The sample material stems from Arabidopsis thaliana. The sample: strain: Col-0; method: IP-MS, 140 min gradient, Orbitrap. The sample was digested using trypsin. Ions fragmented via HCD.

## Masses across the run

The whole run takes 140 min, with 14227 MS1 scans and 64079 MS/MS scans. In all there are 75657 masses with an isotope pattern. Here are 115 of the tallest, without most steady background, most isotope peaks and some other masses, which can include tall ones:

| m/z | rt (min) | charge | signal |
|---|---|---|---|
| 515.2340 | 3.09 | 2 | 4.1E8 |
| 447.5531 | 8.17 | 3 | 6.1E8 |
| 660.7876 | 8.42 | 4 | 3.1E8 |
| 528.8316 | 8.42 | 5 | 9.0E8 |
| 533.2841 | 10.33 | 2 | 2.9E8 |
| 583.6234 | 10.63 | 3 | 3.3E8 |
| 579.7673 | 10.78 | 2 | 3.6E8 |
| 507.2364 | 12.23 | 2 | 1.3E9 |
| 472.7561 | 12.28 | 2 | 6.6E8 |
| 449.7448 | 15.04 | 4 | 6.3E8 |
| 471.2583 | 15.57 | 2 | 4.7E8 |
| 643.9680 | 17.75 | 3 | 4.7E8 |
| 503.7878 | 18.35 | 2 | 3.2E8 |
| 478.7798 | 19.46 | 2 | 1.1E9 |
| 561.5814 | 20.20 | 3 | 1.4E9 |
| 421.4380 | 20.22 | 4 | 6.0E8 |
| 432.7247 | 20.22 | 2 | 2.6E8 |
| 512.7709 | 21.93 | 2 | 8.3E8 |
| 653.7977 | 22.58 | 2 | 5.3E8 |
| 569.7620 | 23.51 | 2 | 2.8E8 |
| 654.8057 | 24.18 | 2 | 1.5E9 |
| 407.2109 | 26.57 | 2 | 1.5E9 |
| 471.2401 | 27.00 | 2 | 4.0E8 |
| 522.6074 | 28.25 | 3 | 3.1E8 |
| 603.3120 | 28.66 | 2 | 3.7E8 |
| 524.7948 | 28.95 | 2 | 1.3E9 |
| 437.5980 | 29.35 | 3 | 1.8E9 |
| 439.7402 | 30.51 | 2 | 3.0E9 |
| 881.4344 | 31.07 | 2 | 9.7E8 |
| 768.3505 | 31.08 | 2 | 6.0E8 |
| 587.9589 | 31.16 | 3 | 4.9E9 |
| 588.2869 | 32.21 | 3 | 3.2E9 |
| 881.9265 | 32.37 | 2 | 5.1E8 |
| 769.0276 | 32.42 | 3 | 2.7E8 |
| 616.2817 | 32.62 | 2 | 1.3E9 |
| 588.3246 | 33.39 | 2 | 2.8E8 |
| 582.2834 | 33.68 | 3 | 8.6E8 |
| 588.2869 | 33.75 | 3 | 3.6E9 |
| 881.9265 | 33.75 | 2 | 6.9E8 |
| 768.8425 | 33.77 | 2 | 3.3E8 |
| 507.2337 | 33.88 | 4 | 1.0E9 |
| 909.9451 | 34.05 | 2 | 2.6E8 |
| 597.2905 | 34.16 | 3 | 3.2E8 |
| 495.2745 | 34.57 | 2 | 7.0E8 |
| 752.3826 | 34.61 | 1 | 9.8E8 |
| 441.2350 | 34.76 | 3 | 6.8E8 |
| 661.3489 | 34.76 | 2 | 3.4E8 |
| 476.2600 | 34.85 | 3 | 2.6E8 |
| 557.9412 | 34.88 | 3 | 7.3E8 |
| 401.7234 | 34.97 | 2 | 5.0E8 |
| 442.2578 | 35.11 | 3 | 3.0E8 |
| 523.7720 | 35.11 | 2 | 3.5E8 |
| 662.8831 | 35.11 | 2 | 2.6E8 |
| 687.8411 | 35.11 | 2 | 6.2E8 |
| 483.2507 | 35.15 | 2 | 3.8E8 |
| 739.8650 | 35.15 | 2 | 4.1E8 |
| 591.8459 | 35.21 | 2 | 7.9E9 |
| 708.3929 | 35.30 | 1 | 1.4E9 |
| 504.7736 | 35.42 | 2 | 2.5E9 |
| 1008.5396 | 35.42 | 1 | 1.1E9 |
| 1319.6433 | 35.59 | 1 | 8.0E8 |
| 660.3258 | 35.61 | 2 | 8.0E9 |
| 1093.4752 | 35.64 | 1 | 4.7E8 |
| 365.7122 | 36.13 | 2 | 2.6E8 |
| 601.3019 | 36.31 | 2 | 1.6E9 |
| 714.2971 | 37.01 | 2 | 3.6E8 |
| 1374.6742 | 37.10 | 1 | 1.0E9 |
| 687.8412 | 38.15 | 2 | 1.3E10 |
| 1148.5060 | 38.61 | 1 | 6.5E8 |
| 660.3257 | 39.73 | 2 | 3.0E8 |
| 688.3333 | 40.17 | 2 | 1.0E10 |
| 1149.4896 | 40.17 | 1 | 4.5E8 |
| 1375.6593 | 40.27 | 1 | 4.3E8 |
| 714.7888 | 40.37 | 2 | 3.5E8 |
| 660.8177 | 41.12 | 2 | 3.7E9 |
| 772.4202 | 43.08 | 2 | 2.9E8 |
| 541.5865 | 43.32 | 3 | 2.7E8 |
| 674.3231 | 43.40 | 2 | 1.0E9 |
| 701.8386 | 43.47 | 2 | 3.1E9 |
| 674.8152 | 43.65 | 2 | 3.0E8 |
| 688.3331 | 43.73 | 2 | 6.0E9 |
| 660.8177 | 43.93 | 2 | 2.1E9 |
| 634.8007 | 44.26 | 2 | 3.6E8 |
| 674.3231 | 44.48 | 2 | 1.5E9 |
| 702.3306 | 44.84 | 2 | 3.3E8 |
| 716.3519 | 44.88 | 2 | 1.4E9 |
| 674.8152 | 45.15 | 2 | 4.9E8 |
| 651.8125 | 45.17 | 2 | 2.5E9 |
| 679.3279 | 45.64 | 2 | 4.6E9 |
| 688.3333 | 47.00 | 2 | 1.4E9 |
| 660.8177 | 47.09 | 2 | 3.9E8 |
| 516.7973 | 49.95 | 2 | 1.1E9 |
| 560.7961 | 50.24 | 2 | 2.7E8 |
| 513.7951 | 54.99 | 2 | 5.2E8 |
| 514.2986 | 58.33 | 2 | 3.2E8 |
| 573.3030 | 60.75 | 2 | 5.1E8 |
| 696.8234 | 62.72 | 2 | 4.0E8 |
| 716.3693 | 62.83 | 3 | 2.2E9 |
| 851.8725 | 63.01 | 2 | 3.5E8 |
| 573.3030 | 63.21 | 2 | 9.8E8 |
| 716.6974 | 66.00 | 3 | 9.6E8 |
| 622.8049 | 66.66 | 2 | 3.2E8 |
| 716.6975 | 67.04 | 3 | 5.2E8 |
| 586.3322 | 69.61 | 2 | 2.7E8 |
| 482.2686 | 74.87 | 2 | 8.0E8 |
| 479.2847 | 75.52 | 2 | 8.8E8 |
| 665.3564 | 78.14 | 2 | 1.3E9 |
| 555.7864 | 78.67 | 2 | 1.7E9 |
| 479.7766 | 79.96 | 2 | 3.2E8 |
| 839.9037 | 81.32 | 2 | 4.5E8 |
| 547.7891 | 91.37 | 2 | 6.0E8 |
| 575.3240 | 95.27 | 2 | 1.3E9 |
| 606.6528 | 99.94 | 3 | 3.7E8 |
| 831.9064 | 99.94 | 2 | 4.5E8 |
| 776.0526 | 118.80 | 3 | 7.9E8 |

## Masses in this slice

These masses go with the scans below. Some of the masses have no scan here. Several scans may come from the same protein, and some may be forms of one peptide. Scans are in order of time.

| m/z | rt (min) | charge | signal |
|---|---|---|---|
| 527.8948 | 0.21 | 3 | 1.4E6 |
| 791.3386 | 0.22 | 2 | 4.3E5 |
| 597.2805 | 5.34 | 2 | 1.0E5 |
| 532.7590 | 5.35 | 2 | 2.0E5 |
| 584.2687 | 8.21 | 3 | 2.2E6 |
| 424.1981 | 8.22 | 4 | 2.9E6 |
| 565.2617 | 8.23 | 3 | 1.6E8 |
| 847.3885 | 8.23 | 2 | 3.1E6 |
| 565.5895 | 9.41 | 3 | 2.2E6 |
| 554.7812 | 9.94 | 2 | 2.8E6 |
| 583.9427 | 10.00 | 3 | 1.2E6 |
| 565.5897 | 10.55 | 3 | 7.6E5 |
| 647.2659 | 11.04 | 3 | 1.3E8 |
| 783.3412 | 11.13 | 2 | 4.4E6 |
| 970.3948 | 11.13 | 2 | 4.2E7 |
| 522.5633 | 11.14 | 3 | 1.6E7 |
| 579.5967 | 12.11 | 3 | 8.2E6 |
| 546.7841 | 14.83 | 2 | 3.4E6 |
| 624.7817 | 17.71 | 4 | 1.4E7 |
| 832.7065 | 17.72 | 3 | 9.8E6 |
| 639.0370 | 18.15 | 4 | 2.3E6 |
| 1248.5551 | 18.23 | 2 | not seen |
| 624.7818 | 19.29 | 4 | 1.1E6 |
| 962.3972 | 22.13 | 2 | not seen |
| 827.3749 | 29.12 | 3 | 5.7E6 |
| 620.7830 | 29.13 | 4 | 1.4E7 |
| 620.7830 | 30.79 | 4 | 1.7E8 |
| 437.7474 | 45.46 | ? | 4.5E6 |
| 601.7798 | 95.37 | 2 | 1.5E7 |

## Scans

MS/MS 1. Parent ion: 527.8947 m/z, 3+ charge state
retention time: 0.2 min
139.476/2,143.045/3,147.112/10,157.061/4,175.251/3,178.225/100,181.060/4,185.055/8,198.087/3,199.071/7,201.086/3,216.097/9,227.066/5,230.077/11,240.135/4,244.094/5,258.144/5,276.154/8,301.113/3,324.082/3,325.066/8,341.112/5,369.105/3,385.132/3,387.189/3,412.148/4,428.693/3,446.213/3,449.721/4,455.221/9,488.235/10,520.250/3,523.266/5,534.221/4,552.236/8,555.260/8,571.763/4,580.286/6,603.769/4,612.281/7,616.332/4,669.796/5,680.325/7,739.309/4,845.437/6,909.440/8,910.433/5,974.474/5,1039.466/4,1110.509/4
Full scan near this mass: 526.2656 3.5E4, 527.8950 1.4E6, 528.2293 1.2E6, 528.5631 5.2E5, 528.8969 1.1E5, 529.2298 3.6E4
Match: NEDNAETQKM[Oxidation]EEK (0.99)
Source protein: DEK domain-containing chromatin-associated protein 3 (DEK3, Q9SUA1)
Marked peaks: y1+ = 147.112; y2+ = 276.154; y4+ = 552.236; y5+ = 680.325; y7+ = 909.440; y7++ = 455.221; y9++ = 555.260; y10++ = 612.281; y11++ = 669.796; b2+ = 244.094; y2-H2O+ = 258.144; y3-H2O+ = 387.189; y4-CH4SO+ = 488.235; y4-H2O+ = 534.221; y5-CH4SO+ = 616.332; y7-CH4SO+ = 845.437; y7-H2O++ = 446.213; y8-CH4SO+ = 974.474; y10-CH4SO++ = 580.286; y10-NH3++ = 603.769; b2-NH3+ = 227.066; b3-H2O+ = 341.112; a2+ = 216.097; DNA internal = 301.113

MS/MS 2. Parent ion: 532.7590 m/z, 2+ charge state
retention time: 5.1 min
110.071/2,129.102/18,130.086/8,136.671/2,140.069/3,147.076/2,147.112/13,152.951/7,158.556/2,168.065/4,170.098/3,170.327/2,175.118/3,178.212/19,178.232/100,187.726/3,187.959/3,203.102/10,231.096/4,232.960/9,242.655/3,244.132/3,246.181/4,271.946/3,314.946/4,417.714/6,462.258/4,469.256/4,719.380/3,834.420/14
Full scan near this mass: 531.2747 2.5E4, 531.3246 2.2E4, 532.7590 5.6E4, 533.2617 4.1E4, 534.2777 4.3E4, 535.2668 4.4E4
Match: TEDKESEVK (0.99)
Source protein: DEK domain-containing chromatin-associated protein 3 (DEK3, Q9SUA1)
Marked peaks: y1+ = 147.112; y2+ = 246.181; y4+ = 462.258; y7+ = 834.420; y7++ = 417.714; b2+ = 231.096; y1-H2O+ = 129.102; y1-NH3+ = 130.086; a2+ = 203.102

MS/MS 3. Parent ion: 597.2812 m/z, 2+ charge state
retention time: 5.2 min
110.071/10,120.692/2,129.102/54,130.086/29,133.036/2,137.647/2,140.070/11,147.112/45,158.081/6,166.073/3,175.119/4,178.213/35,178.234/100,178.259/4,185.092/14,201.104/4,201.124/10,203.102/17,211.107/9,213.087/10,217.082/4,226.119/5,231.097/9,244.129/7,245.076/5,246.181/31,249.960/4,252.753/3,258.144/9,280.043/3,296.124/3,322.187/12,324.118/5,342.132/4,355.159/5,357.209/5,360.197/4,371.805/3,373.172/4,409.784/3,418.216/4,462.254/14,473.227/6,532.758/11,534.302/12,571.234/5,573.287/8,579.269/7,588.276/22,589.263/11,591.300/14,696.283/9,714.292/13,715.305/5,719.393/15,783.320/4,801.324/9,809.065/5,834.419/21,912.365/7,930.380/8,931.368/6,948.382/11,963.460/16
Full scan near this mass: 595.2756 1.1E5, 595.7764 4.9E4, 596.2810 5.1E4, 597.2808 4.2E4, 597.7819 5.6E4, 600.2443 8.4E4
Compared with scan 2, this peptide measures about 129.04 Da heavier. The two peak together, so the shorter may have broken off the longer in the ion source. Shared peaks include scan 2's y1+, y2+, y4+ and y7+.
Match: ETEDKESEVK (0.99)
Source protein: DEK domain-containing chromatin-associated protein 3 (DEK3, Q9SUA1)
Marked peaks: y1+ = 147.112; y2+ = 246.181; y4+ = 462.254; y5+ = 591.300; y6+ = 719.393; y6++ = 360.197; y7+ = 834.419; y8+ = 963.460; y9++ = 532.758; b2+ = 231.097; b8+ = 948.382; y1-H2O+ = 129.102; y1-NH3+ = 130.086; y3-H2O+ = 357.209; y5-H2O+ = 573.287; y8-H2O++ = 473.227; b2-H2O+ = 213.087; b3-H2O+ = 342.132; b6-H2O+ = 714.292; b7-H2O+ = 801.324; a2+ = 203.102; precursor-H2O++ = 588.276; ES internal = 217.082; DK internal = 244.129; ED internal = 245.076; KE internal = 258.144; EDK-H2O internal = 355.159; EDK internal = 373.172

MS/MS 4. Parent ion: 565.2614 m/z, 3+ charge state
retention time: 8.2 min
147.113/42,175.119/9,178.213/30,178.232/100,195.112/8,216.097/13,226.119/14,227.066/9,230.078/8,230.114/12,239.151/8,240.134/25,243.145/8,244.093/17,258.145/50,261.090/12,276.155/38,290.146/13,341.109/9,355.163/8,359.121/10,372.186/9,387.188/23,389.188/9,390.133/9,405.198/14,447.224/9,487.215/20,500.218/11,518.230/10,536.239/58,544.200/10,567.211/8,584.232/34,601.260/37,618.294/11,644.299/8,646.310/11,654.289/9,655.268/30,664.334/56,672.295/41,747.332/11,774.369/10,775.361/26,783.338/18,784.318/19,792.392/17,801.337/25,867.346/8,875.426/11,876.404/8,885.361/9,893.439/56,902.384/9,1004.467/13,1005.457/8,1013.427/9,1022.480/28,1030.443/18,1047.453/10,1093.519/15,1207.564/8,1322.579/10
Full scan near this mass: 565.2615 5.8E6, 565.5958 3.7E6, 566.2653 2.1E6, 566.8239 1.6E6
Relative to scan 1, the neutral mass is about 112.10 Da heavier. Recurring here: that scan's y1+ and y2+. Moved by the same mass: scan 1's y4+ to 664.334 (y5+ here).
Match: KNEDNAETQKMEEK (0.99)
Source protein: DEK domain-containing chromatin-associated protein 3 (DEK3, Q9SUA1)
Marked peaks: y1+ = 147.113; y2+ = 276.155; y3+ = 405.198; y4+ = 536.239; y5+ = 664.334; y6+ = 792.392; y7+ = 893.439; y7++ = 447.224; y8+ = 1022.480; y9+ = 1093.519; y10+ = 1207.564; y11+ = 1322.579; y13++ = 783.338; b2+ = 243.145; b3+ = 372.186; b4+ = 487.215; b5+ = 601.260; b6+ = 672.295; b7+ = 801.337; b8+ = 902.384; b9+ = 1030.443; y2-H2O+ = 258.145; y3-H2O+ = 387.188; y4-H2O+ = 518.230; y6-NH3+ = 775.361; y7-H2O+ = 875.426; y8-H2O+ = 1004.467; y8-NH3+ = 1005.457; b2-NH3+ = 226.119; b3-NH3+ = 355.163; b5-NH3+ = 584.232; b6-H2O+ = 654.289; b6-NH3+ = 655.268; b7-NH3+ = 784.318; b8-NH3+ = 885.361; a6+ = 644.299; NE-CO internal = 216.097; DN internal = 230.078; TQ internal = 230.114; NE internal = 244.093; ME internal = 261.090; NED-H2O internal = 341.109; NED internal = 359.121; KME internal = 389.188; MEE internal = 390.133

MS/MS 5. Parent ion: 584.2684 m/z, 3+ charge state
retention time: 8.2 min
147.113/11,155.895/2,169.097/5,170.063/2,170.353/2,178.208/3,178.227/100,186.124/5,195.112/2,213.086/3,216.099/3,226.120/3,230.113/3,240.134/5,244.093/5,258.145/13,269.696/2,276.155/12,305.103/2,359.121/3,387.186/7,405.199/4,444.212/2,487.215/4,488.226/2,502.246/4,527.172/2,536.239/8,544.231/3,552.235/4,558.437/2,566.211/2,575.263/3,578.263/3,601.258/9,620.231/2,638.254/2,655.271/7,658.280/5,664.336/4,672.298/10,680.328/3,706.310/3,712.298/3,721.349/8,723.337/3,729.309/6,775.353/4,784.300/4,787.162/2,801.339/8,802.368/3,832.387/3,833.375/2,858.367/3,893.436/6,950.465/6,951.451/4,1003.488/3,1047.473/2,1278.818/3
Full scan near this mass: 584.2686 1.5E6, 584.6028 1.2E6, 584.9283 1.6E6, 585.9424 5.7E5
Match: KNEDNAETQK[Carbamidomethyl]MEEK (0.45); alternatively [Carbamidomethyl]-KNEDNAETQKMEEK (0.10); alternatively another sequence or form (0.45)
The peaks do not settle the modification site.
Source protein: DEK domain-containing chromatin-associated protein 3 (DEK3, Q9SUA1), if the peptide is right
Marked peaks under the best match: y1+ = 147.113; y2+ = 276.155; y3+ = 405.199; y4+ = 536.239; y5+ = 721.349; y7+ = 950.465; b4+ = 487.215; b5+ = 601.258; b6+ = 672.298; b7+ = 801.339; y2-H2O+ = 258.145; y3-H2O+ = 387.186; y6-NH3+ = 832.387; b2-NH3+ = 226.120; b6-NH3+ = 655.271; precursor-H2O+++ = 578.263; NED internal = 359.121

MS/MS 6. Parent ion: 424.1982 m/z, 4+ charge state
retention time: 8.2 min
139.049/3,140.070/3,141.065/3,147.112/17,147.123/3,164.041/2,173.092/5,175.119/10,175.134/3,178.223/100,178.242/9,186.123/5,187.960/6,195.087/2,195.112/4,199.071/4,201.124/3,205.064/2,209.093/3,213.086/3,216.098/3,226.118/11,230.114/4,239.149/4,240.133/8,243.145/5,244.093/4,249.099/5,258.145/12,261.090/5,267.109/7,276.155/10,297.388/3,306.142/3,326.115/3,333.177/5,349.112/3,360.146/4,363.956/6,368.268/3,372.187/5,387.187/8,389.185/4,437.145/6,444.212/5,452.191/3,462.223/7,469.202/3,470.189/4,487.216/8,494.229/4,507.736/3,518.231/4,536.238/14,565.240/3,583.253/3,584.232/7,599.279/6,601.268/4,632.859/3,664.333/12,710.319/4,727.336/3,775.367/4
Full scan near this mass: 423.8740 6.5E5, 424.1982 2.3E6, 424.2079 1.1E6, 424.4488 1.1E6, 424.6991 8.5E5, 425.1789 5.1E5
Same neutral mass as scan 4, at another charge and at about the same time. The peaks in common include scan 4's b2+, b3+, b4+, y1+, y2+, y4+ and y5+.
Match: KNEDNAETQKMEEK (0.99)
Source protein: DEK domain-containing chromatin-associated protein 3 (DEK3, Q9SUA1)
Marked peaks: y1+ = 147.112; y2+ = 276.155; y4+ = 536.238; y5+ = 664.333; b2+ = 243.145; b3+ = 372.187; b4+ = 487.216; y2-H2O+ = 258.145; y3-H2O+ = 387.187; y4-H2O+ = 518.231; y6-NH3+ = 775.367; b2-NH3+ = 226.118; b4-H2O+ = 469.202; b4-NH3+ = 470.189; b5-NH3+ = 584.232; KME internal = 389.185

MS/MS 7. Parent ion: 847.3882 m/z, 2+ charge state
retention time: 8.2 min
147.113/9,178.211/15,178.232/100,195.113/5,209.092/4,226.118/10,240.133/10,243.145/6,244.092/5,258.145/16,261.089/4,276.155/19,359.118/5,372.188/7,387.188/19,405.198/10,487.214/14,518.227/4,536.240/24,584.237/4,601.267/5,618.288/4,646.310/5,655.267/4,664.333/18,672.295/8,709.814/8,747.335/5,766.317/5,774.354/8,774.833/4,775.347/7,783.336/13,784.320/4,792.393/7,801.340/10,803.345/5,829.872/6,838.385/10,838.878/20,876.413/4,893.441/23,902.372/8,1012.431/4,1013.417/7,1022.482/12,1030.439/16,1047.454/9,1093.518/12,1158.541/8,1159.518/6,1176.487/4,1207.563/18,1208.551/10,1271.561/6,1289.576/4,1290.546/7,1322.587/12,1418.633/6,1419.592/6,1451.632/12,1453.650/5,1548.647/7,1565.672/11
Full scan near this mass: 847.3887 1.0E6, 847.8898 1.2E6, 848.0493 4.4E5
Same neutral mass as scan 4, at another charge and at about the same time. Recurring here: that scan's y5+, y6+, y7+, y8+, y9+, y10+, y11+ and y13++.
Match: KNEDNAETQKMEEK (0.99)
Source protein: DEK domain-containing chromatin-associated protein 3 (DEK3, Q9SUA1)
Marked peaks: y1+ = 147.113; y2+ = 276.155; y3+ = 405.198; y4+ = 536.240; y5+ = 664.333; y6+ = 792.393; y7+ = 893.441; y8+ = 1022.482; y9+ = 1093.518; y10+ = 1207.563; y11+ = 1322.587; y12+ = 1451.632; y13+ = 1565.672; y13++ = 783.336; b2+ = 243.145; b3+ = 372.188; b4+ = 487.214; b6+ = 672.295; b7+ = 801.340; b9+ = 1030.439; b10+ = 1158.541; b11+ = 1289.576; b12+ = 1418.633; b12++ = 709.814; y2-H2O+ = 258.145; y3-H2O+ = 387.188; y4-H2O+ = 518.227; y7-NH3+ = 876.413; y13-NH3+ = 1548.647; y13-NH3++ = 774.833; b2-NH3+ = 226.118; b5-NH3+ = 584.237; b6-NH3+ = 655.267; b9-H2O+ = 1012.431; b9-NH3+ = 1013.417; b11-H2O+ = 1271.561; precursor-H2O++ = 838.385; precursor-NH3++ = 838.878; NE internal = 244.092; ME internal = 261.089; NED internal = 359.118

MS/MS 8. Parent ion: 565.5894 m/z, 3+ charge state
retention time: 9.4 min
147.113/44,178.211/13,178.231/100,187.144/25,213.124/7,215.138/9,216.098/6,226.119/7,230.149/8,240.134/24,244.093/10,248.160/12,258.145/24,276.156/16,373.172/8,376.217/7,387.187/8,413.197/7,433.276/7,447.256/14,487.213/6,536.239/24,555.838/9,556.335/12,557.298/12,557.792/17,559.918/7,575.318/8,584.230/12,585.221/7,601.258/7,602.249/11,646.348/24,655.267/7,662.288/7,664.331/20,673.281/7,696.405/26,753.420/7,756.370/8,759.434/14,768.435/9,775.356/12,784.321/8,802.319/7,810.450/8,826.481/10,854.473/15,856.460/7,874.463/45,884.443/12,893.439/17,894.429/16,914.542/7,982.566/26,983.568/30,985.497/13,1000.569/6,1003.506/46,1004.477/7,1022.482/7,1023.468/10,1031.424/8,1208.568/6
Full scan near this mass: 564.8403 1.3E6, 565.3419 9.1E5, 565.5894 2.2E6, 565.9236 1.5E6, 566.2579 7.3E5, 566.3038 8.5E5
Relative to scan 6, the neutral mass is about 0.98 Da heavier. The peaks in common include scan 6's b4+, y1+, y2+, y4+ and y5+.
Match: KNEDN[Deamidated]AETQKMEEK (0.90)
Source protein: DEK domain-containing chromatin-associated protein 3 (DEK3, Q9SUA1)
Marked peaks: y1+ = 147.113; y2+ = 276.156; y4+ = 536.239; y5+ = 664.331; y7+ = 893.439; y8+ = 1022.482; y11++ = 662.288; b4+ = 487.213; b5+ = 602.249; b6+ = 673.281; b7+ = 802.319; b9+ = 1031.424; y2-H2O+ = 258.145; y3-H2O+ = 387.187; y6-NH3+ = 775.356; y8-H2O+ = 1004.477; b2-NH3+ = 226.119; b5-H2O+ = 584.230; b5-NH3+ = 585.221; b6-H2O+ = 655.267; b7-H2O+ = 784.321; precursor-NH3+++ = 559.918

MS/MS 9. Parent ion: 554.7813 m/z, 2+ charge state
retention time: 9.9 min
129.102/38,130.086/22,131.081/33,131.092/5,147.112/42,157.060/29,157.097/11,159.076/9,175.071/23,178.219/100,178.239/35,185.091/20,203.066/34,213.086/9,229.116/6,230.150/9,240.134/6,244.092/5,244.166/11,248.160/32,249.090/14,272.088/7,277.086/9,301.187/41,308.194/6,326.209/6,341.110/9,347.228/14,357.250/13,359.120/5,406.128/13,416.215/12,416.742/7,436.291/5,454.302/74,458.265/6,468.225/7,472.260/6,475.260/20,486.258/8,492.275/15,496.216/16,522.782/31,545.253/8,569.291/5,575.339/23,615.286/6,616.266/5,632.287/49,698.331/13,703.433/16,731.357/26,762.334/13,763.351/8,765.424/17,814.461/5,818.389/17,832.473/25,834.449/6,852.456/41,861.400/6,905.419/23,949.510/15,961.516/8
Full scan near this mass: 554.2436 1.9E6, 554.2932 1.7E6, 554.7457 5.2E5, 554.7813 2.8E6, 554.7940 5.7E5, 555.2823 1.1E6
Match: M[Oxidation]EEKVEVTK (0.99)
Source protein: DEK domain-containing chromatin-associated protein 3 (DEK3, Q9SUA1)
Marked peaks: y1+ = 147.112; y2+ = 248.160; y3+ = 347.228; y5+ = 575.339; y6+ = 703.433; y7+ = 832.473; y7++ = 416.742; y8+ = 961.516; b2+ = 277.086; b3+ = 406.128; b6+ = 762.334; b7+ = 861.400; y1-H2O+ = 129.102; y1-NH3+ = 130.086; y2-H2O+ = 230.150; y4-H2O+ = 458.265; y7-H2O+ = 814.461; y8-H2O++ = 472.260; b2-CH4SO+ = 213.086; b5-CH4SO+ = 569.291; b5-H2O+ = 615.286; b5-NH3+ = 616.266; b6-CH4SO+ = 698.331; a2+ = 249.090; precursor-CH4SO++ = 522.782; EEKV internal = 486.258
Looks chimeric with: SDSSVSEDGPK/2 at m/z 554.24, with b2+ = 203.066; y2+ = 244.166; y3+ = 301.187; y4+ = 416.215; y5+ = 545.253; y6+ = 632.287; y7+ = 731.357; y8+ = 818.389; y9+ = 905.419

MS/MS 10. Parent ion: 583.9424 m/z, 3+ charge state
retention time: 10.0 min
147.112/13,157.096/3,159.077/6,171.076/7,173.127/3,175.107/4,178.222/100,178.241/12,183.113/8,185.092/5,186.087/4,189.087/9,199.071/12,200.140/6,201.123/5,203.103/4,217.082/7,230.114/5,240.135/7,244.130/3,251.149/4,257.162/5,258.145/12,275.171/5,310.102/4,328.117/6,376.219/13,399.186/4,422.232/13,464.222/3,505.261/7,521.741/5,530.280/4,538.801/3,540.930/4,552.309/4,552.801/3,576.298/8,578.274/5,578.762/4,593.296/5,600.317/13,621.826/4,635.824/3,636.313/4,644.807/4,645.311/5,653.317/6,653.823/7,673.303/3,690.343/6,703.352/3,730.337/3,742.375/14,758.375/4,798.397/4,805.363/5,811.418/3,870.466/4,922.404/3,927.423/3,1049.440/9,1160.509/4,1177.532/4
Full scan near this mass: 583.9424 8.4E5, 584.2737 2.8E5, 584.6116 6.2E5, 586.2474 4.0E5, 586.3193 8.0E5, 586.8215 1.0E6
Match: ESEVKKN[Deamidated]EDNAETQK (0.95)
Source protein: DEK domain-containing chromatin-associated protein 3 (DEK3, Q9SUA1)
Marked peaks: y1+ = 147.112; y2+ = 275.171; y3+ = 376.219; y4+ = 505.261; y5+ = 576.298; y6+ = 690.343; y7+ = 805.363; y9+ = 1049.440; y10+ = 1177.532; y11++ = 653.317; y14+++ = 540.930; b2+ = 217.082; y2-H2O+ = 257.162; y2-NH3+ = 258.145; y4-H2O++ = 244.130; y10-NH3+ = 1160.509; y11-NH3++ = 644.807; b2-H2O+ = 199.071; b3-H2O+ = 328.117; b7-H2O+ = 798.397; b8-H2O++ = 464.222; b9-H2O++ = 521.741; b10-H2O++ = 578.762; a2+ = 189.087; y11-NH3++ iso1 = 645.311; y11++ iso1 = 653.823

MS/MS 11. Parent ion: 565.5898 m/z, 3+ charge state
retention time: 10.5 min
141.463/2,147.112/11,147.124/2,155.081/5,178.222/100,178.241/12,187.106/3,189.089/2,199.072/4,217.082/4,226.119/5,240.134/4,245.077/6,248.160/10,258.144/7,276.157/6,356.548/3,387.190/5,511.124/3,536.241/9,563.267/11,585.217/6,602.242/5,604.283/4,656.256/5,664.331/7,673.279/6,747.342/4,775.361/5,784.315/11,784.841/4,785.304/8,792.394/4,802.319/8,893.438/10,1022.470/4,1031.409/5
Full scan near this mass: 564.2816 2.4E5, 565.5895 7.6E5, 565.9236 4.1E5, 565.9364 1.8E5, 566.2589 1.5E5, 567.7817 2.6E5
The same precursor as scan 8. A modification may sit on another residue here, which would move the fragments between the two sites. Shared peaks include scan 8's b6+, b7+, y1+, y2+, y4+, y5+, y7+ and y8+.
Match: KN[Deamidated]EDNAETQKMEEK (0.80); alternatively KNEDN[Deamidated]AETQKMEEK (0.10)
The peaks do not settle the modification site.
Source protein: DEK domain-containing chromatin-associated protein 3 (DEK3, Q9SUA1)
Marked peaks under the best match: y1+ = 147.112; y2+ = 276.157; y4+ = 536.241; y5+ = 664.331; y6+ = 792.394; y7+ = 893.438; y8+ = 1022.470; y10++ = 604.283; b5+ = 602.242; b6+ = 673.279; b7+ = 802.319; y2-H2O+ = 258.144; y3-H2O+ = 387.190; y6-NH3+ = 775.361; b2-H2O+ = 226.119; b5-NH3+ = 585.217; b6-NH3+ = 656.256; b7-H2O+ = 784.315; b7-NH3+ = 785.304; N[Deamidated]E-CO internal = 217.082; N[Deamidated]E internal = 245.077

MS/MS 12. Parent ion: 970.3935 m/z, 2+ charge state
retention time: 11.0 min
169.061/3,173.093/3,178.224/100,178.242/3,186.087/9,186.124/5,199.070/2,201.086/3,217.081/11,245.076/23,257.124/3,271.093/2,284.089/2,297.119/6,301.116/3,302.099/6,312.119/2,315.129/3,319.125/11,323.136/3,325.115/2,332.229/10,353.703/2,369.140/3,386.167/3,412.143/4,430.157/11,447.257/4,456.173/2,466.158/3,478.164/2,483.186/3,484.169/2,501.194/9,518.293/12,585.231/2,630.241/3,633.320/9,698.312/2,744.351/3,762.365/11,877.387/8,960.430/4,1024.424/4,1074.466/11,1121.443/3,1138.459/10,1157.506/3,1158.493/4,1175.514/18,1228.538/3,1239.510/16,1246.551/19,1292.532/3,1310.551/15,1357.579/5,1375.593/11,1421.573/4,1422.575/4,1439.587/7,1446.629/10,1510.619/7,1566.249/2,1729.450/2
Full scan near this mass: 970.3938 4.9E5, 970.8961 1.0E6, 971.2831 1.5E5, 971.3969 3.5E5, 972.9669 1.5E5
Match: DEGQAEATNM[Oxidation]DEDADGKK (0.99)
Source protein: DEK domain-containing chromatin-associated protein 3 (DEK3, Q9SUA1)
Marked peaks: y3+ = 332.229; y4+ = 447.257; y5+ = 518.293; y6+ = 633.320; y7+ = 762.365; y8+ = 877.387; y9+ = 1024.424; y10+ = 1138.459; y11+ = 1239.510; y12+ = 1310.551; y13+ = 1439.587; y14+ = 1510.619; b2+ = 245.076; b3+ = 302.099; b4+ = 430.157; b5+ = 501.194; b6+ = 630.241; y7-H2O+ = 744.351; y9-CH4SO+ = 960.430; y10-CH4SO+ = 1074.466; y10-NH3+ = 1121.443; y11-CH4SO+ = 1175.514; y12-CH4SO+ = 1246.551; y12-H2O+ = 1292.532; y13-CH4SO+ = 1375.593; y13-H2O+ = 1421.573; y13-NH3+ = 1422.575; y14-CH4SO+ = 1446.629; b3-H2O+ = 284.089; b4-H2O+ = 412.143; b5-H2O+ = 483.186; b5-NH3+ = 484.169; a2+ = 217.081; AT internal = 173.093; GQ internal = 186.087; GK internal = 186.124; AE internal = 201.086; GQA internal = 257.124; EGQ-H2O internal = 297.119; EGQ internal = 315.129; EGQA internal = 386.167

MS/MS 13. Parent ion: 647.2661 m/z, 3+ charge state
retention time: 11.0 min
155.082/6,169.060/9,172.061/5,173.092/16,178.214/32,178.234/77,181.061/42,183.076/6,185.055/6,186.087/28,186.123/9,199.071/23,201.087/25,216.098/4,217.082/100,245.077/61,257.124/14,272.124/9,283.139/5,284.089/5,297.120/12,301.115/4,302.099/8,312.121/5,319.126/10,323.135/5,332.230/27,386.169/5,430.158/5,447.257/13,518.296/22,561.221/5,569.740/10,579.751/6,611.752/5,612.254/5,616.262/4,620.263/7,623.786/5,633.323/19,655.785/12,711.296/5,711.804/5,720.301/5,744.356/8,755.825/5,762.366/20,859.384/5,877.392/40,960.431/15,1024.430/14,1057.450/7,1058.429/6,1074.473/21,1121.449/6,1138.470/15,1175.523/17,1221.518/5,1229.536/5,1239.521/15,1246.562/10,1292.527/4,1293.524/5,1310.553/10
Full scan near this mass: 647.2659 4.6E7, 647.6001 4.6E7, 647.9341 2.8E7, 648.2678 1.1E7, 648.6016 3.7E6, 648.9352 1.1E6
The same neutral mass as scan 12, at another charge and at about the same time. The peaks in common include that scan's y5+, y6+, y7+, y8+, y9+, y10+, y11+ and y12+.
Match: DEGQAEATNM[Oxidation]DEDADGKK (0.99)
Source protein: DEK domain-containing chromatin-associated protein 3 (DEK3, Q9SUA1)
Marked peaks: y3+ = 332.230; y4+ = 447.257; y5+ = 518.296; y6+ = 633.323; y7+ = 762.366; y8+ = 877.392; y9+ = 1024.430; y10+ = 1138.470; y10++ = 569.740; y11+ = 1239.521; y11++ = 620.263; y12+ = 1310.553; y12++ = 655.785; y13++ = 720.301; y14++ = 755.825; b2+ = 245.077; b3+ = 302.099; b4+ = 430.158; y7-H2O+ = 744.356; y8-H2O+ = 859.384; y9-CH4SO+ = 960.431; y10-CH4SO+ = 1074.473; y10-NH3+ = 1121.449; y10-NH3++ = 561.221; y11-CH4SO+ = 1175.523; y11-H2O+ = 1221.518; y11-NH3++ = 611.752; y12-CH4SO+ = 1246.562; y12-NH3+ = 1293.524; y12-CH4SO++ = 623.786; y13-H2O++ = 711.296; b3-H2O+ = 284.089; a2+ = 217.082; AT-H2O internal = 155.082; AT internal = 173.092; AE-H2O internal = 183.076; GQ internal = 186.087; GK internal = 186.123; AE internal = 201.087; TN internal = 216.098; GQA internal = 257.124; AEA internal = 272.124; EGQA internal = 386.169; y11-NH3++ iso1 = 612.254; y13-H2O++ iso1 = 711.804

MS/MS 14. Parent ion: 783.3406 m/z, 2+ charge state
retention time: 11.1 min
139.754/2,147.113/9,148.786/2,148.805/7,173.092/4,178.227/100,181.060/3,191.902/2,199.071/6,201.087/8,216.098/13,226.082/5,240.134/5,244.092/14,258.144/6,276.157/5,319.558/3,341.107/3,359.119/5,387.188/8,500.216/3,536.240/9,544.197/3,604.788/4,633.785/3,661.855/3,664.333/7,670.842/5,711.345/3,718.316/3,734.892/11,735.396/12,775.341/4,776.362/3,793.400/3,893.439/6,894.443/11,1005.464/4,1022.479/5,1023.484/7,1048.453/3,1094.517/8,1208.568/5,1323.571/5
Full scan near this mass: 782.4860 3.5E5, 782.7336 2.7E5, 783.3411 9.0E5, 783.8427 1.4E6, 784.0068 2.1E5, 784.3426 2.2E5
Relative to scan 1, this peptide measures about 16.00 Da lighter. Shared peaks include that scan's b2+, y1+ and y2+. Moved by the same mass: that scan's y4+ to 536.240, y5+ to 664.333, y7+ to 893.439.
Match: NEDNAETQKMEEK (0.99)
Source protein: DEK domain-containing chromatin-associated protein 3 (DEK3, Q9SUA1)
Marked peaks: y1+ = 147.113; y2+ = 276.157; y4+ = 536.240; y5+ = 664.333; y7+ = 893.439; y8+ = 1022.479; b2+ = 244.092; b3+ = 359.119; b5+ = 544.197; y2-H2O+ = 258.144; y3-H2O+ = 387.188; b2-H2O+ = 226.082; b3-H2O+ = 341.107; a2+ = 216.098

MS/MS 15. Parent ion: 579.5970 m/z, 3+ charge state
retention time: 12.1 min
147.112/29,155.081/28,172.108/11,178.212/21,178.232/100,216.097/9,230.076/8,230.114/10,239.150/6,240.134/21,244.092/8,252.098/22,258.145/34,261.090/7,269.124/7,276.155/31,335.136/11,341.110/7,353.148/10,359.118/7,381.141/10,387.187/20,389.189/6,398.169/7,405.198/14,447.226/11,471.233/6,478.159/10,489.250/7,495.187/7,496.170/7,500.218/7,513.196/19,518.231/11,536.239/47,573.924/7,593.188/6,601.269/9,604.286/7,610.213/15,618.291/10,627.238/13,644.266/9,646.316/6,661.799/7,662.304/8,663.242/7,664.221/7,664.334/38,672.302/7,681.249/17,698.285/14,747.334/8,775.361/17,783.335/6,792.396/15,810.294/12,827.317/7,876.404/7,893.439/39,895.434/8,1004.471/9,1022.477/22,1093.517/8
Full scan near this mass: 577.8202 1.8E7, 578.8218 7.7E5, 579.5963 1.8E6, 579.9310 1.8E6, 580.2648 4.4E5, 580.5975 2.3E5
Compared with scan 6, the neutral mass is about 43.01 Da heavier. Shared peaks include scan 6's y1+, y2+, y4+ and y5+.
Match: [Carbamyl]-KNEDNAETQKMEEK (0.90)
Source protein: DEK domain-containing chromatin-associated protein 3 (DEK3, Q9SUA1)
Marked peaks: y1+ = 147.112; y2+ = 276.155; y3+ = 405.198; y4+ = 536.239; y5+ = 664.334; y6+ = 792.396; y7+ = 893.439; y7++ = 447.226; y8+ = 1022.477; y9+ = 1093.517; y10++ = 604.286; y11++ = 661.799; y13++ = 783.335; b1+ = 172.108; b5+ = 644.266; b10++ = 601.269; y2-H2O+ = 258.145; y3-H2O+ = 387.187; y4-H2O+ = 518.231; y5-H2O+ = 646.316; y6-NH3+ = 775.361; y7-NH3+ = 876.404; y8-H2O+ = 1004.471; b2-NH3+ = 269.124; b3-NH3+ = 398.169; b4-NH3+ = 513.196; b5-NH3+ = 627.238; b7-NH3+ = 827.317; precursor-NH3+++ = 573.924; NE-CO internal = 216.097; DN internal = 230.076; TQ internal = 230.114; NE internal = 244.092; ME internal = 261.090; NED-H2O internal = 341.110; NED internal = 359.118; TQKM internal = 489.250; y11++ iso1 = 662.304

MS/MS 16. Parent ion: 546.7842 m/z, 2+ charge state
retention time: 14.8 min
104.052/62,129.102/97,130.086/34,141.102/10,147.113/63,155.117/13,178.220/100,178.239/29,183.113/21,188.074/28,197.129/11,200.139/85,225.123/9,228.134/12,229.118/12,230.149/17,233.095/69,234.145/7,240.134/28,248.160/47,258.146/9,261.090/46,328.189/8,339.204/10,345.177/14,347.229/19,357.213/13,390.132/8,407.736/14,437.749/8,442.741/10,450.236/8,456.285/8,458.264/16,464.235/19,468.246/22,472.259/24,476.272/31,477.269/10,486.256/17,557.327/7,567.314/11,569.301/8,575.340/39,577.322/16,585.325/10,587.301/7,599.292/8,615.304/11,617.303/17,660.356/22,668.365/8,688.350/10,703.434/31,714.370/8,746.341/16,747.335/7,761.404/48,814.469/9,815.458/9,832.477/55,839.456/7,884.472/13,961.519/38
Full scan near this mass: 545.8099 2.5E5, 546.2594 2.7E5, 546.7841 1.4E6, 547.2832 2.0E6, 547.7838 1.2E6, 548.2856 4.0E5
Compared with scan 9, this peptide measures about 15.99 Da lighter. Shared peaks include scan 9's y1+, y2+, y3+, y5+, y6+, y7+ and y8+. Moved by the same mass: scan 9's b2+ to 261.090, b3+ to 390.132, b6+ to 746.341.
Match: MEEKVEVTK (0.99)
Source protein: DEK domain-containing chromatin-associated protein 3 (DEK3, Q9SUA1)
Marked peaks: y1+ = 147.113; y2+ = 248.160; y3+ = 347.229; y4+ = 476.272; y5+ = 575.340; y6+ = 703.434; y7+ = 832.477; y8+ = 961.519; b2+ = 261.090; b3+ = 390.132; b6+ = 746.341; y1-H2O+ = 129.102; y1-NH3+ = 130.086; y2-H2O+ = 230.149; y4-H2O+ = 458.264; y5-H2O+ = 557.327; y7-H2O+ = 814.469; y7-NH3+ = 815.458; y7-H2O++ = 407.736; y8-H2O++ = 472.259; a2+ = 233.095; VE internal = 229.118; EK-H2O internal = 240.134; EK internal = 258.146; VEV internal = 328.189; EKV-H2O internal = 339.204; EKV internal = 357.213; KVEV internal = 456.285; EEKV internal = 486.256; immonium M = 104.052

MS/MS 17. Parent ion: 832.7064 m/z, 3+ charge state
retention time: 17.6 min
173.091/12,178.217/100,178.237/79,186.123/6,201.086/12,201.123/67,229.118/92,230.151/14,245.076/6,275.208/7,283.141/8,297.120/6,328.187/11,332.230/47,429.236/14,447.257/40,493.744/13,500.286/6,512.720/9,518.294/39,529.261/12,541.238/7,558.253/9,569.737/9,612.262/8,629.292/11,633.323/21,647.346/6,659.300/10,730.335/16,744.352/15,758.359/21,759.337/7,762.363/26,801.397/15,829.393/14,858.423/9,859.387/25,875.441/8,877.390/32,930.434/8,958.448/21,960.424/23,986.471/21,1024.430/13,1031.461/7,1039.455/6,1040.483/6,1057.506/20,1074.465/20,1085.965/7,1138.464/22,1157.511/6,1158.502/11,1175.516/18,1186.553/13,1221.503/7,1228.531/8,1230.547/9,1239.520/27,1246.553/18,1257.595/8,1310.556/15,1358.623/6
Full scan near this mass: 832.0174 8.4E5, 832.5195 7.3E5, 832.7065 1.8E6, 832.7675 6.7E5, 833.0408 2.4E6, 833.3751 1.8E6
Against scan 13, this peptide measures about 556.32 Da heavier. Shared peaks include scan 13's y6+, y7+, y8+, y9+, y10+, y10++, y11+ and y12+. Moved by the same mass: that scan's b2+ to 801.397 (b7+ here), b3+ to 858.423 (b8+ here), b4+ to 986.471 (b9+ here).
Match: VEVTKDEGQAEATNM[Oxidation]DEDADGKK (0.99)
Source protein: DEK domain-containing chromatin-associated protein 3 (DEK3, Q9SUA1)
Marked peaks: y2+ = 275.208; y3+ = 332.230; y4+ = 447.257; y5+ = 518.294; y6+ = 633.323; y7+ = 762.363; y8+ = 877.390; y9+ = 1024.430; y9++ = 512.720; y10+ = 1138.464; y10++ = 569.737; y11+ = 1239.520; y12+ = 1310.556; b2+ = 229.118; b3+ = 328.187; b4+ = 429.236; b7+ = 801.397; b8+ = 858.423; b9+ = 986.471; b9++ = 493.744; b10+ = 1057.506; b10++ = 529.261; b11+ = 1186.553; b12+ = 1257.595; b22++ = 1175.516; y5-H2O+ = 500.286; y7-H2O+ = 744.352; y8-H2O+ = 859.387; y9-CH4SO+ = 960.424; y10-CH4SO+ = 1074.465; y11-H2O+ = 1221.503; y12-CH4SO+ = 1246.553; b10-NH3+ = 1040.483; a2+ = 201.123; AT internal = 173.091; GK internal = 186.123; AE internal = 201.086; TK internal = 230.151; DE internal = 245.076

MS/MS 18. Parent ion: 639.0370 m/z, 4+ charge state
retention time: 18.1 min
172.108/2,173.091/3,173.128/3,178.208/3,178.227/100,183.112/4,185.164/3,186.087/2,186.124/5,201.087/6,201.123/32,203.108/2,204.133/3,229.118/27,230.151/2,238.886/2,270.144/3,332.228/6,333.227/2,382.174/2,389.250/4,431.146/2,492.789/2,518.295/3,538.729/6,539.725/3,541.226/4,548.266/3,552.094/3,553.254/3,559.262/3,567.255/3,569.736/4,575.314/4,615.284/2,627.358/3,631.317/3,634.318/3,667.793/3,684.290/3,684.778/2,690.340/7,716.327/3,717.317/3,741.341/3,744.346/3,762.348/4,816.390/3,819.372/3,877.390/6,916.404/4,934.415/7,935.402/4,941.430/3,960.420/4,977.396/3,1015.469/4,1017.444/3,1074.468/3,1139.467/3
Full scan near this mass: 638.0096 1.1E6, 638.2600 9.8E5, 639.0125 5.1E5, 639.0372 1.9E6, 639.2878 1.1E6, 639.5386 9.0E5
Match: VEVTKDEGQAEATNM[Oxidation]DEDADGKK[Carbamidomethyl] (0.35); alternatively another sequence or form (0.65)
Source protein: DEK domain-containing chromatin-associated protein 3 (DEK3, Q9SUA1), if the peptide is right
Marked peaks: y1+ = 204.133; y2+ = 332.228; y3+ = 389.250; y5+ = 575.314; y6+ = 690.340; y8+ = 934.415; y9++ = 541.226; y12++ = 684.290; b2+ = 229.118; y1-H2O+ = 186.124; y8-H2O+ = 916.404; y9-CH4SO+ = 1017.444; a2+ = 201.123

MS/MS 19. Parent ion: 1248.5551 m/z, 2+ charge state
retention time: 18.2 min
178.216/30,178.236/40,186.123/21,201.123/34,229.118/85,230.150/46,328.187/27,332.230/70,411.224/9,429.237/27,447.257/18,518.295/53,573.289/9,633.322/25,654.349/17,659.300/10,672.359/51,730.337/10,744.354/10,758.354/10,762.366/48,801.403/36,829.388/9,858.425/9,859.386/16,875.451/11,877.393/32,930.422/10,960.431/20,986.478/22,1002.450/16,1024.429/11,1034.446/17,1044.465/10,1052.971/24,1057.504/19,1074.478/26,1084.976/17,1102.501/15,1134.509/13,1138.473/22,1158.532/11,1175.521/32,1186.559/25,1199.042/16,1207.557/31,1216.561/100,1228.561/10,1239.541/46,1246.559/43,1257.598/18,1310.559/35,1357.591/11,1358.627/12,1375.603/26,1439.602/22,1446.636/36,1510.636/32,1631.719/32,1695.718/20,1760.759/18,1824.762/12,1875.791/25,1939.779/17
The same neutral mass as scan 17, at another charge. Shared peaks include scan 17's y4+, y5+, y6+, y7+, y8+, y9+, y10+ and y12+.
Match: VEVTKDEGQAEATNM[Oxidation]DEDADGKK (0.99)
Source protein: DEK domain-containing chromatin-associated protein 3 (DEK3, Q9SUA1)
Marked peaks: y3+ = 332.230; y4+ = 447.257; y5+ = 518.295; y6+ = 633.322; y7+ = 762.366; y8+ = 877.393; y9+ = 1024.429; y10+ = 1138.473; y12+ = 1310.559; y13+ = 1439.602; y14+ = 1510.636; y16+ = 1695.718; y17+ = 1824.762; y18+ = 1939.779; y19++ = 1034.446; y20++ = 1084.976; y21++ = 1134.509; b2+ = 229.118; b3+ = 328.187; b4+ = 429.237; b6+ = 672.359; b7+ = 801.403; b8+ = 858.425; b9+ = 986.478; b11+ = 1186.559; b12+ = 1257.598; y7-H2O+ = 744.354; y8-H2O+ = 859.386; y9-CH4SO+ = 960.431; y10-CH4SO+ = 1074.478; y11-CH4SO+ = 1175.521; y12-CH4SO+ = 1246.559; y13-CH4SO+ = 1375.603; y14-CH4SO+ = 1446.636; y16-CH4SO+ = 1631.719; y17-CH4SO+ = 1760.759; y18-CH4SO+ = 1875.791; y19-CH4SO++ = 1002.450; y20-CH4SO++ = 1052.971; y21-CH4SO++ = 1102.501; b4-H2O+ = 411.224; b6-H2O+ = 654.349; a2+ = 201.123; precursor-CH4SO++ = 1216.561; GK internal = 186.123; TK internal = 230.150

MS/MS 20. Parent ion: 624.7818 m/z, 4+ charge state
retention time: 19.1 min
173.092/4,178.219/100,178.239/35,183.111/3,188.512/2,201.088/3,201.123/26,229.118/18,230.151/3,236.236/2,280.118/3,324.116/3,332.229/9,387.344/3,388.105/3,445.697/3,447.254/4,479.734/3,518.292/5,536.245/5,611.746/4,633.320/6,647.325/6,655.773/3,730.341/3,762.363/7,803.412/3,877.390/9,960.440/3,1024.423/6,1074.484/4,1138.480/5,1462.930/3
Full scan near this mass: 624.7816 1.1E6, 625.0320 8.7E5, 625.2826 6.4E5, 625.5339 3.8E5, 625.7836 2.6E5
Same neutral mass as scan 17, in a different charge state. Shared peaks include that scan's b2+, y3+, y4+, y5+, y6+, y7+, y8+ and y9+.
Match: VEVTKDEGQAEATNM[Oxidation]DEDADGKK (0.90)
Source protein: DEK domain-containing chromatin-associated protein 3 (DEK3, Q9SUA1)
Marked peaks: y3+ = 332.229; y4+ = 447.254; y5+ = 518.292; y6+ = 633.320; y7+ = 762.363; y8+ = 877.390; y9+ = 1024.423; y12++ = 655.773; b2+ = 229.118; y11-NH3++ = 611.746; a2+ = 201.123

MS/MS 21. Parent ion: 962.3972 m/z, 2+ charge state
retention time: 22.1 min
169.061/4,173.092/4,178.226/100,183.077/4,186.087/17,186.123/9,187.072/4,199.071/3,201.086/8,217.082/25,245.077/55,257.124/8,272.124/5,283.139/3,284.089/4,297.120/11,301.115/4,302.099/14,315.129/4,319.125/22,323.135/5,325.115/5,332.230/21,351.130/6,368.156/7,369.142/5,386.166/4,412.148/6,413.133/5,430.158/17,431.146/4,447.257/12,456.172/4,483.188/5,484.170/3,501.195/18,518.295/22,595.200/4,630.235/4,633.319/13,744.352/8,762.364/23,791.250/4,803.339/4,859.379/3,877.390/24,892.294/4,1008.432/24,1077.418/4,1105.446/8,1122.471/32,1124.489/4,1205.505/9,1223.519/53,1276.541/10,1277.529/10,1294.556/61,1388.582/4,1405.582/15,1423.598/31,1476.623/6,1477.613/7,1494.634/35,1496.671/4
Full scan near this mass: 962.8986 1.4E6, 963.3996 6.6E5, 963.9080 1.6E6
Relative to scan 12, this peptide measures about 15.99 Da lighter. Shared peaks include that scan's b5+, b6+, y3+, y4+, y5+, y6+, y7+ and y8+. Shifted by that mass: scan 12's y9+ to 1008.432, y10+ to 1122.471, y11+ to 1223.519, y12+ to 1294.556, y13+ to 1423.598.
Match: DEGQAEATNMDEDADGKK (0.99)
Source protein: DEK domain-containing chromatin-associated protein 3 (DEK3, Q9SUA1)
Marked peaks: y3+ = 332.230; y4+ = 447.257; y5+ = 518.295; y6+ = 633.319; y7+ = 762.364; y8+ = 877.390; y9+ = 1008.432; y10+ = 1122.471; y11+ = 1223.519; y12+ = 1294.556; y13+ = 1423.598; y14+ = 1494.634; b2+ = 245.077; b3+ = 302.099; b4+ = 430.158; b5+ = 501.195; b6+ = 630.235; y7-H2O+ = 744.352; y8-H2O+ = 859.379; y10-NH3+ = 1105.446; y11-H2O+ = 1205.505; y12-H2O+ = 1276.541; y12-NH3+ = 1277.529; y13-H2O+ = 1405.582; y14-H2O+ = 1476.623; y14-NH3+ = 1477.613; y15-NH3++ = 803.339; b3-H2O+ = 284.089; b4-H2O+ = 412.148; b4-NH3+ = 413.133; b5-H2O+ = 483.188; b5-NH3+ = 484.170; a2+ = 217.082; EG-H2O internal = 169.061; AT internal = 173.092; AE-H2O internal = 183.077; GQ internal = 186.087; GK internal = 186.123; EG internal = 187.072; AE internal = 201.086; GQA internal = 257.124; AEA internal = 272.124; EGQ-H2O internal = 297.120; EGQ internal = 315.129; EGQA internal = 386.166

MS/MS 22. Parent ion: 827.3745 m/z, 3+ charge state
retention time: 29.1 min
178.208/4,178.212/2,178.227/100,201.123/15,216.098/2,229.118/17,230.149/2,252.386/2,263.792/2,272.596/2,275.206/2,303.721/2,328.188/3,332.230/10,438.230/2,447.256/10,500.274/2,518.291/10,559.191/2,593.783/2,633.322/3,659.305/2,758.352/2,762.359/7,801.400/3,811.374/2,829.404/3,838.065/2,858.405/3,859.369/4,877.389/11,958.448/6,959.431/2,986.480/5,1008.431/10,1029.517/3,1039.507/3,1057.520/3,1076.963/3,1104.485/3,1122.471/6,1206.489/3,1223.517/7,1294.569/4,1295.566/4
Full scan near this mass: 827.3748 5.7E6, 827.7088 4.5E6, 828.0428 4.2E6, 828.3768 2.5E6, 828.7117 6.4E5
Compared with scan 19, this peptide measures about 15.99 Da lighter. The peaks in common include that scan's b7+, b9+, y3+, y4+, y5+, y6+, y7+ and y8+. Moved by the same mass, divided by the ion's charge: that scan's y9+ to 1008.431, y10+ to 1122.471, y12+ to 1294.569, y20++ to 1076.963.
Match: VEVTKDEGQAEATNMDEDADGKK (0.99)
Source protein: DEK domain-containing chromatin-associated protein 3 (DEK3, Q9SUA1)
Marked peaks: y2+ = 275.206; y3+ = 332.230; y4+ = 447.256; y5+ = 518.291; y6+ = 633.322; y7+ = 762.359; y8+ = 877.389; y9+ = 1008.431; y10+ = 1122.471; y11+ = 1223.517; y12+ = 1294.569; y20++ = 1076.963; b2+ = 229.118; b3+ = 328.188; b7+ = 801.400; b8+ = 858.405; b9+ = 986.480; b10+ = 1057.520; b11++ = 593.783; y5-H2O+ = 500.274; y8-H2O+ = 859.369; y11-NH3+ = 1206.489; b10-H2O+ = 1039.507; a2+ = 201.123; a10+ = 1029.517; TN internal = 216.098; TK internal = 230.149; y12+ iso1 = 1295.566

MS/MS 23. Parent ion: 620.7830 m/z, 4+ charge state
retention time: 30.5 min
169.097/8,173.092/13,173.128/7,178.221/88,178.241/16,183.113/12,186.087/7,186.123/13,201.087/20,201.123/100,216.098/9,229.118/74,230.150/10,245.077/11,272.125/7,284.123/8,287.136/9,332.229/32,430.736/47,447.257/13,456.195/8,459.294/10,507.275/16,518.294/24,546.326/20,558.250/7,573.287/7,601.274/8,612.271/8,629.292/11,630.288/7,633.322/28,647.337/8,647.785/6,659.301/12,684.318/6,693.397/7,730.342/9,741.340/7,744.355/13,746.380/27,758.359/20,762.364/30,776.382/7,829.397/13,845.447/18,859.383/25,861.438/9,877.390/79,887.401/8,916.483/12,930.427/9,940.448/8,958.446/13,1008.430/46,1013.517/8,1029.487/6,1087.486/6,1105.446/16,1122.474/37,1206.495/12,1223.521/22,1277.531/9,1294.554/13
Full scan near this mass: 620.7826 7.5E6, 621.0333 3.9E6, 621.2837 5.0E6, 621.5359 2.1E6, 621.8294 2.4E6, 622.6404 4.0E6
Same neutral mass as scan 22, at another charge. Recurring here: that scan's y5+, y6+, y7+, y8+, y9+, y10+, y11+ and y12+.
Match: VEVTKDEGQAEATNMDEDADGKK (0.99)
Source protein: DEK domain-containing chromatin-associated protein 3 (DEK3, Q9SUA1)
Marked peaks: y3+ = 332.229; y4+ = 447.257; y5+ = 518.294; y6+ = 633.322; y7+ = 762.364; y8+ = 877.390; y9+ = 1008.430; y10+ = 1122.474; y11+ = 1223.521; y12+ = 1294.554; y12++ = 647.785; b2+ = 229.118; y7-H2O+ = 744.355; y8-H2O+ = 859.383; y10-NH3+ = 1105.446; y11-NH3+ = 1206.495; y12-NH3+ = 1277.531; a2+ = 201.123; AT internal = 173.092; GQ internal = 186.087; GK internal = 186.123; AE internal = 201.087; TN internal = 216.098; TK internal = 230.150; DE internal = 245.077; AEA internal = 272.125; ATN internal = 287.136

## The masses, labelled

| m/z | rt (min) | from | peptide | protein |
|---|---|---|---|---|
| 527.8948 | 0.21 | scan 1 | NEDNAETQKM[Oxidation]EEK | DEK3 |
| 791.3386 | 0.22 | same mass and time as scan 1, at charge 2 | NEDNAETQKM[Oxidation]EEK | DEK3 |
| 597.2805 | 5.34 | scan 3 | ETEDKESEVK | DEK3 |
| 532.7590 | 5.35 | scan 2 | TEDKESEVK | DEK3 |
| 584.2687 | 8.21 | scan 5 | KNEDNAETQK[Carbamidomethyl]MEEK (only a guess) | DEK3, if the peptide is right |
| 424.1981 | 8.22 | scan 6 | KNEDNAETQKMEEK | DEK3 |
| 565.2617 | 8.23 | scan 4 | KNEDNAETQKMEEK | DEK3 |
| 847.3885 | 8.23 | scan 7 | KNEDNAETQKMEEK | DEK3 |
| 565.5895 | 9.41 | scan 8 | KNEDN[Deamidated]AETQKMEEK | DEK3 |
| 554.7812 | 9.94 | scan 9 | M[Oxidation]EEKVEVTK | DEK3 |
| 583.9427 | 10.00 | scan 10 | ESEVKKN[Deamidated]EDNAETQK | DEK3 |
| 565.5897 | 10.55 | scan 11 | KN[Deamidated]EDNAETQKMEEK (site uncertain) | DEK3 |
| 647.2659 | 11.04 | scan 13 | DEGQAEATNM[Oxidation]DEDADGKK | DEK3 |
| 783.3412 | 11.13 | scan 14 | NEDNAETQKMEEK | DEK3 |
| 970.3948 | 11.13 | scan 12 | DEGQAEATNM[Oxidation]DEDADGKK | DEK3 |
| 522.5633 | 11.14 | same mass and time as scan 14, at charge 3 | NEDNAETQKMEEK | DEK3 |
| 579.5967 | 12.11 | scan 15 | [Carbamyl]-KNEDNAETQKMEEK | DEK3 |
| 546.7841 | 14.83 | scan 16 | MEEKVEVTK | DEK3 |
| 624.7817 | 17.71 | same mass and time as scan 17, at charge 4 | VEVTKDEGQAEATNM[Oxidation]DEDADGKK | DEK3 |
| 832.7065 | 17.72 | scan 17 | VEVTKDEGQAEATNM[Oxidation]DEDADGKK | DEK3 |
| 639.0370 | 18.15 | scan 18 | VEVTKDEGQAEATNM[Oxidation]DEDADGKK[Carbamidomethyl] (only a guess) | DEK3, if the peptide is right |
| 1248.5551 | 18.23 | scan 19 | VEVTKDEGQAEATNM[Oxidation]DEDADGKK | DEK3 |
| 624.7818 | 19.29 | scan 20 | VEVTKDEGQAEATNM[Oxidation]DEDADGKK | DEK3 |
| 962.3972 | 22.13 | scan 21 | DEGQAEATNMDEDADGKK | DEK3 |
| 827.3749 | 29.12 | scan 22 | VEVTKDEGQAEATNMDEDADGKK | DEK3 |
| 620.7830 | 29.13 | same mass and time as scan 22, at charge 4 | VEVTKDEGQAEATNMDEDADGKK | DEK3 |
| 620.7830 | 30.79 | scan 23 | VEVTKDEGQAEATNMDEDADGKK | DEK3 |
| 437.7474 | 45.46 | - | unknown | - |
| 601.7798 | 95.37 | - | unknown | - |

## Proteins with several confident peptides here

- Scans 1, 2, 3, 4, 6, 7, 8, 9, 10, 11, 12, 13, 14, 15, 16, 17, 19, 20, 21, 22 and 23: 8 peptides of DEK domain-containing chromatin-associated protein 3 (DEK3, Q9SUA1). These scans cover residues 66-112 of its 763 residues. Scans 5 and 18 may belong here too.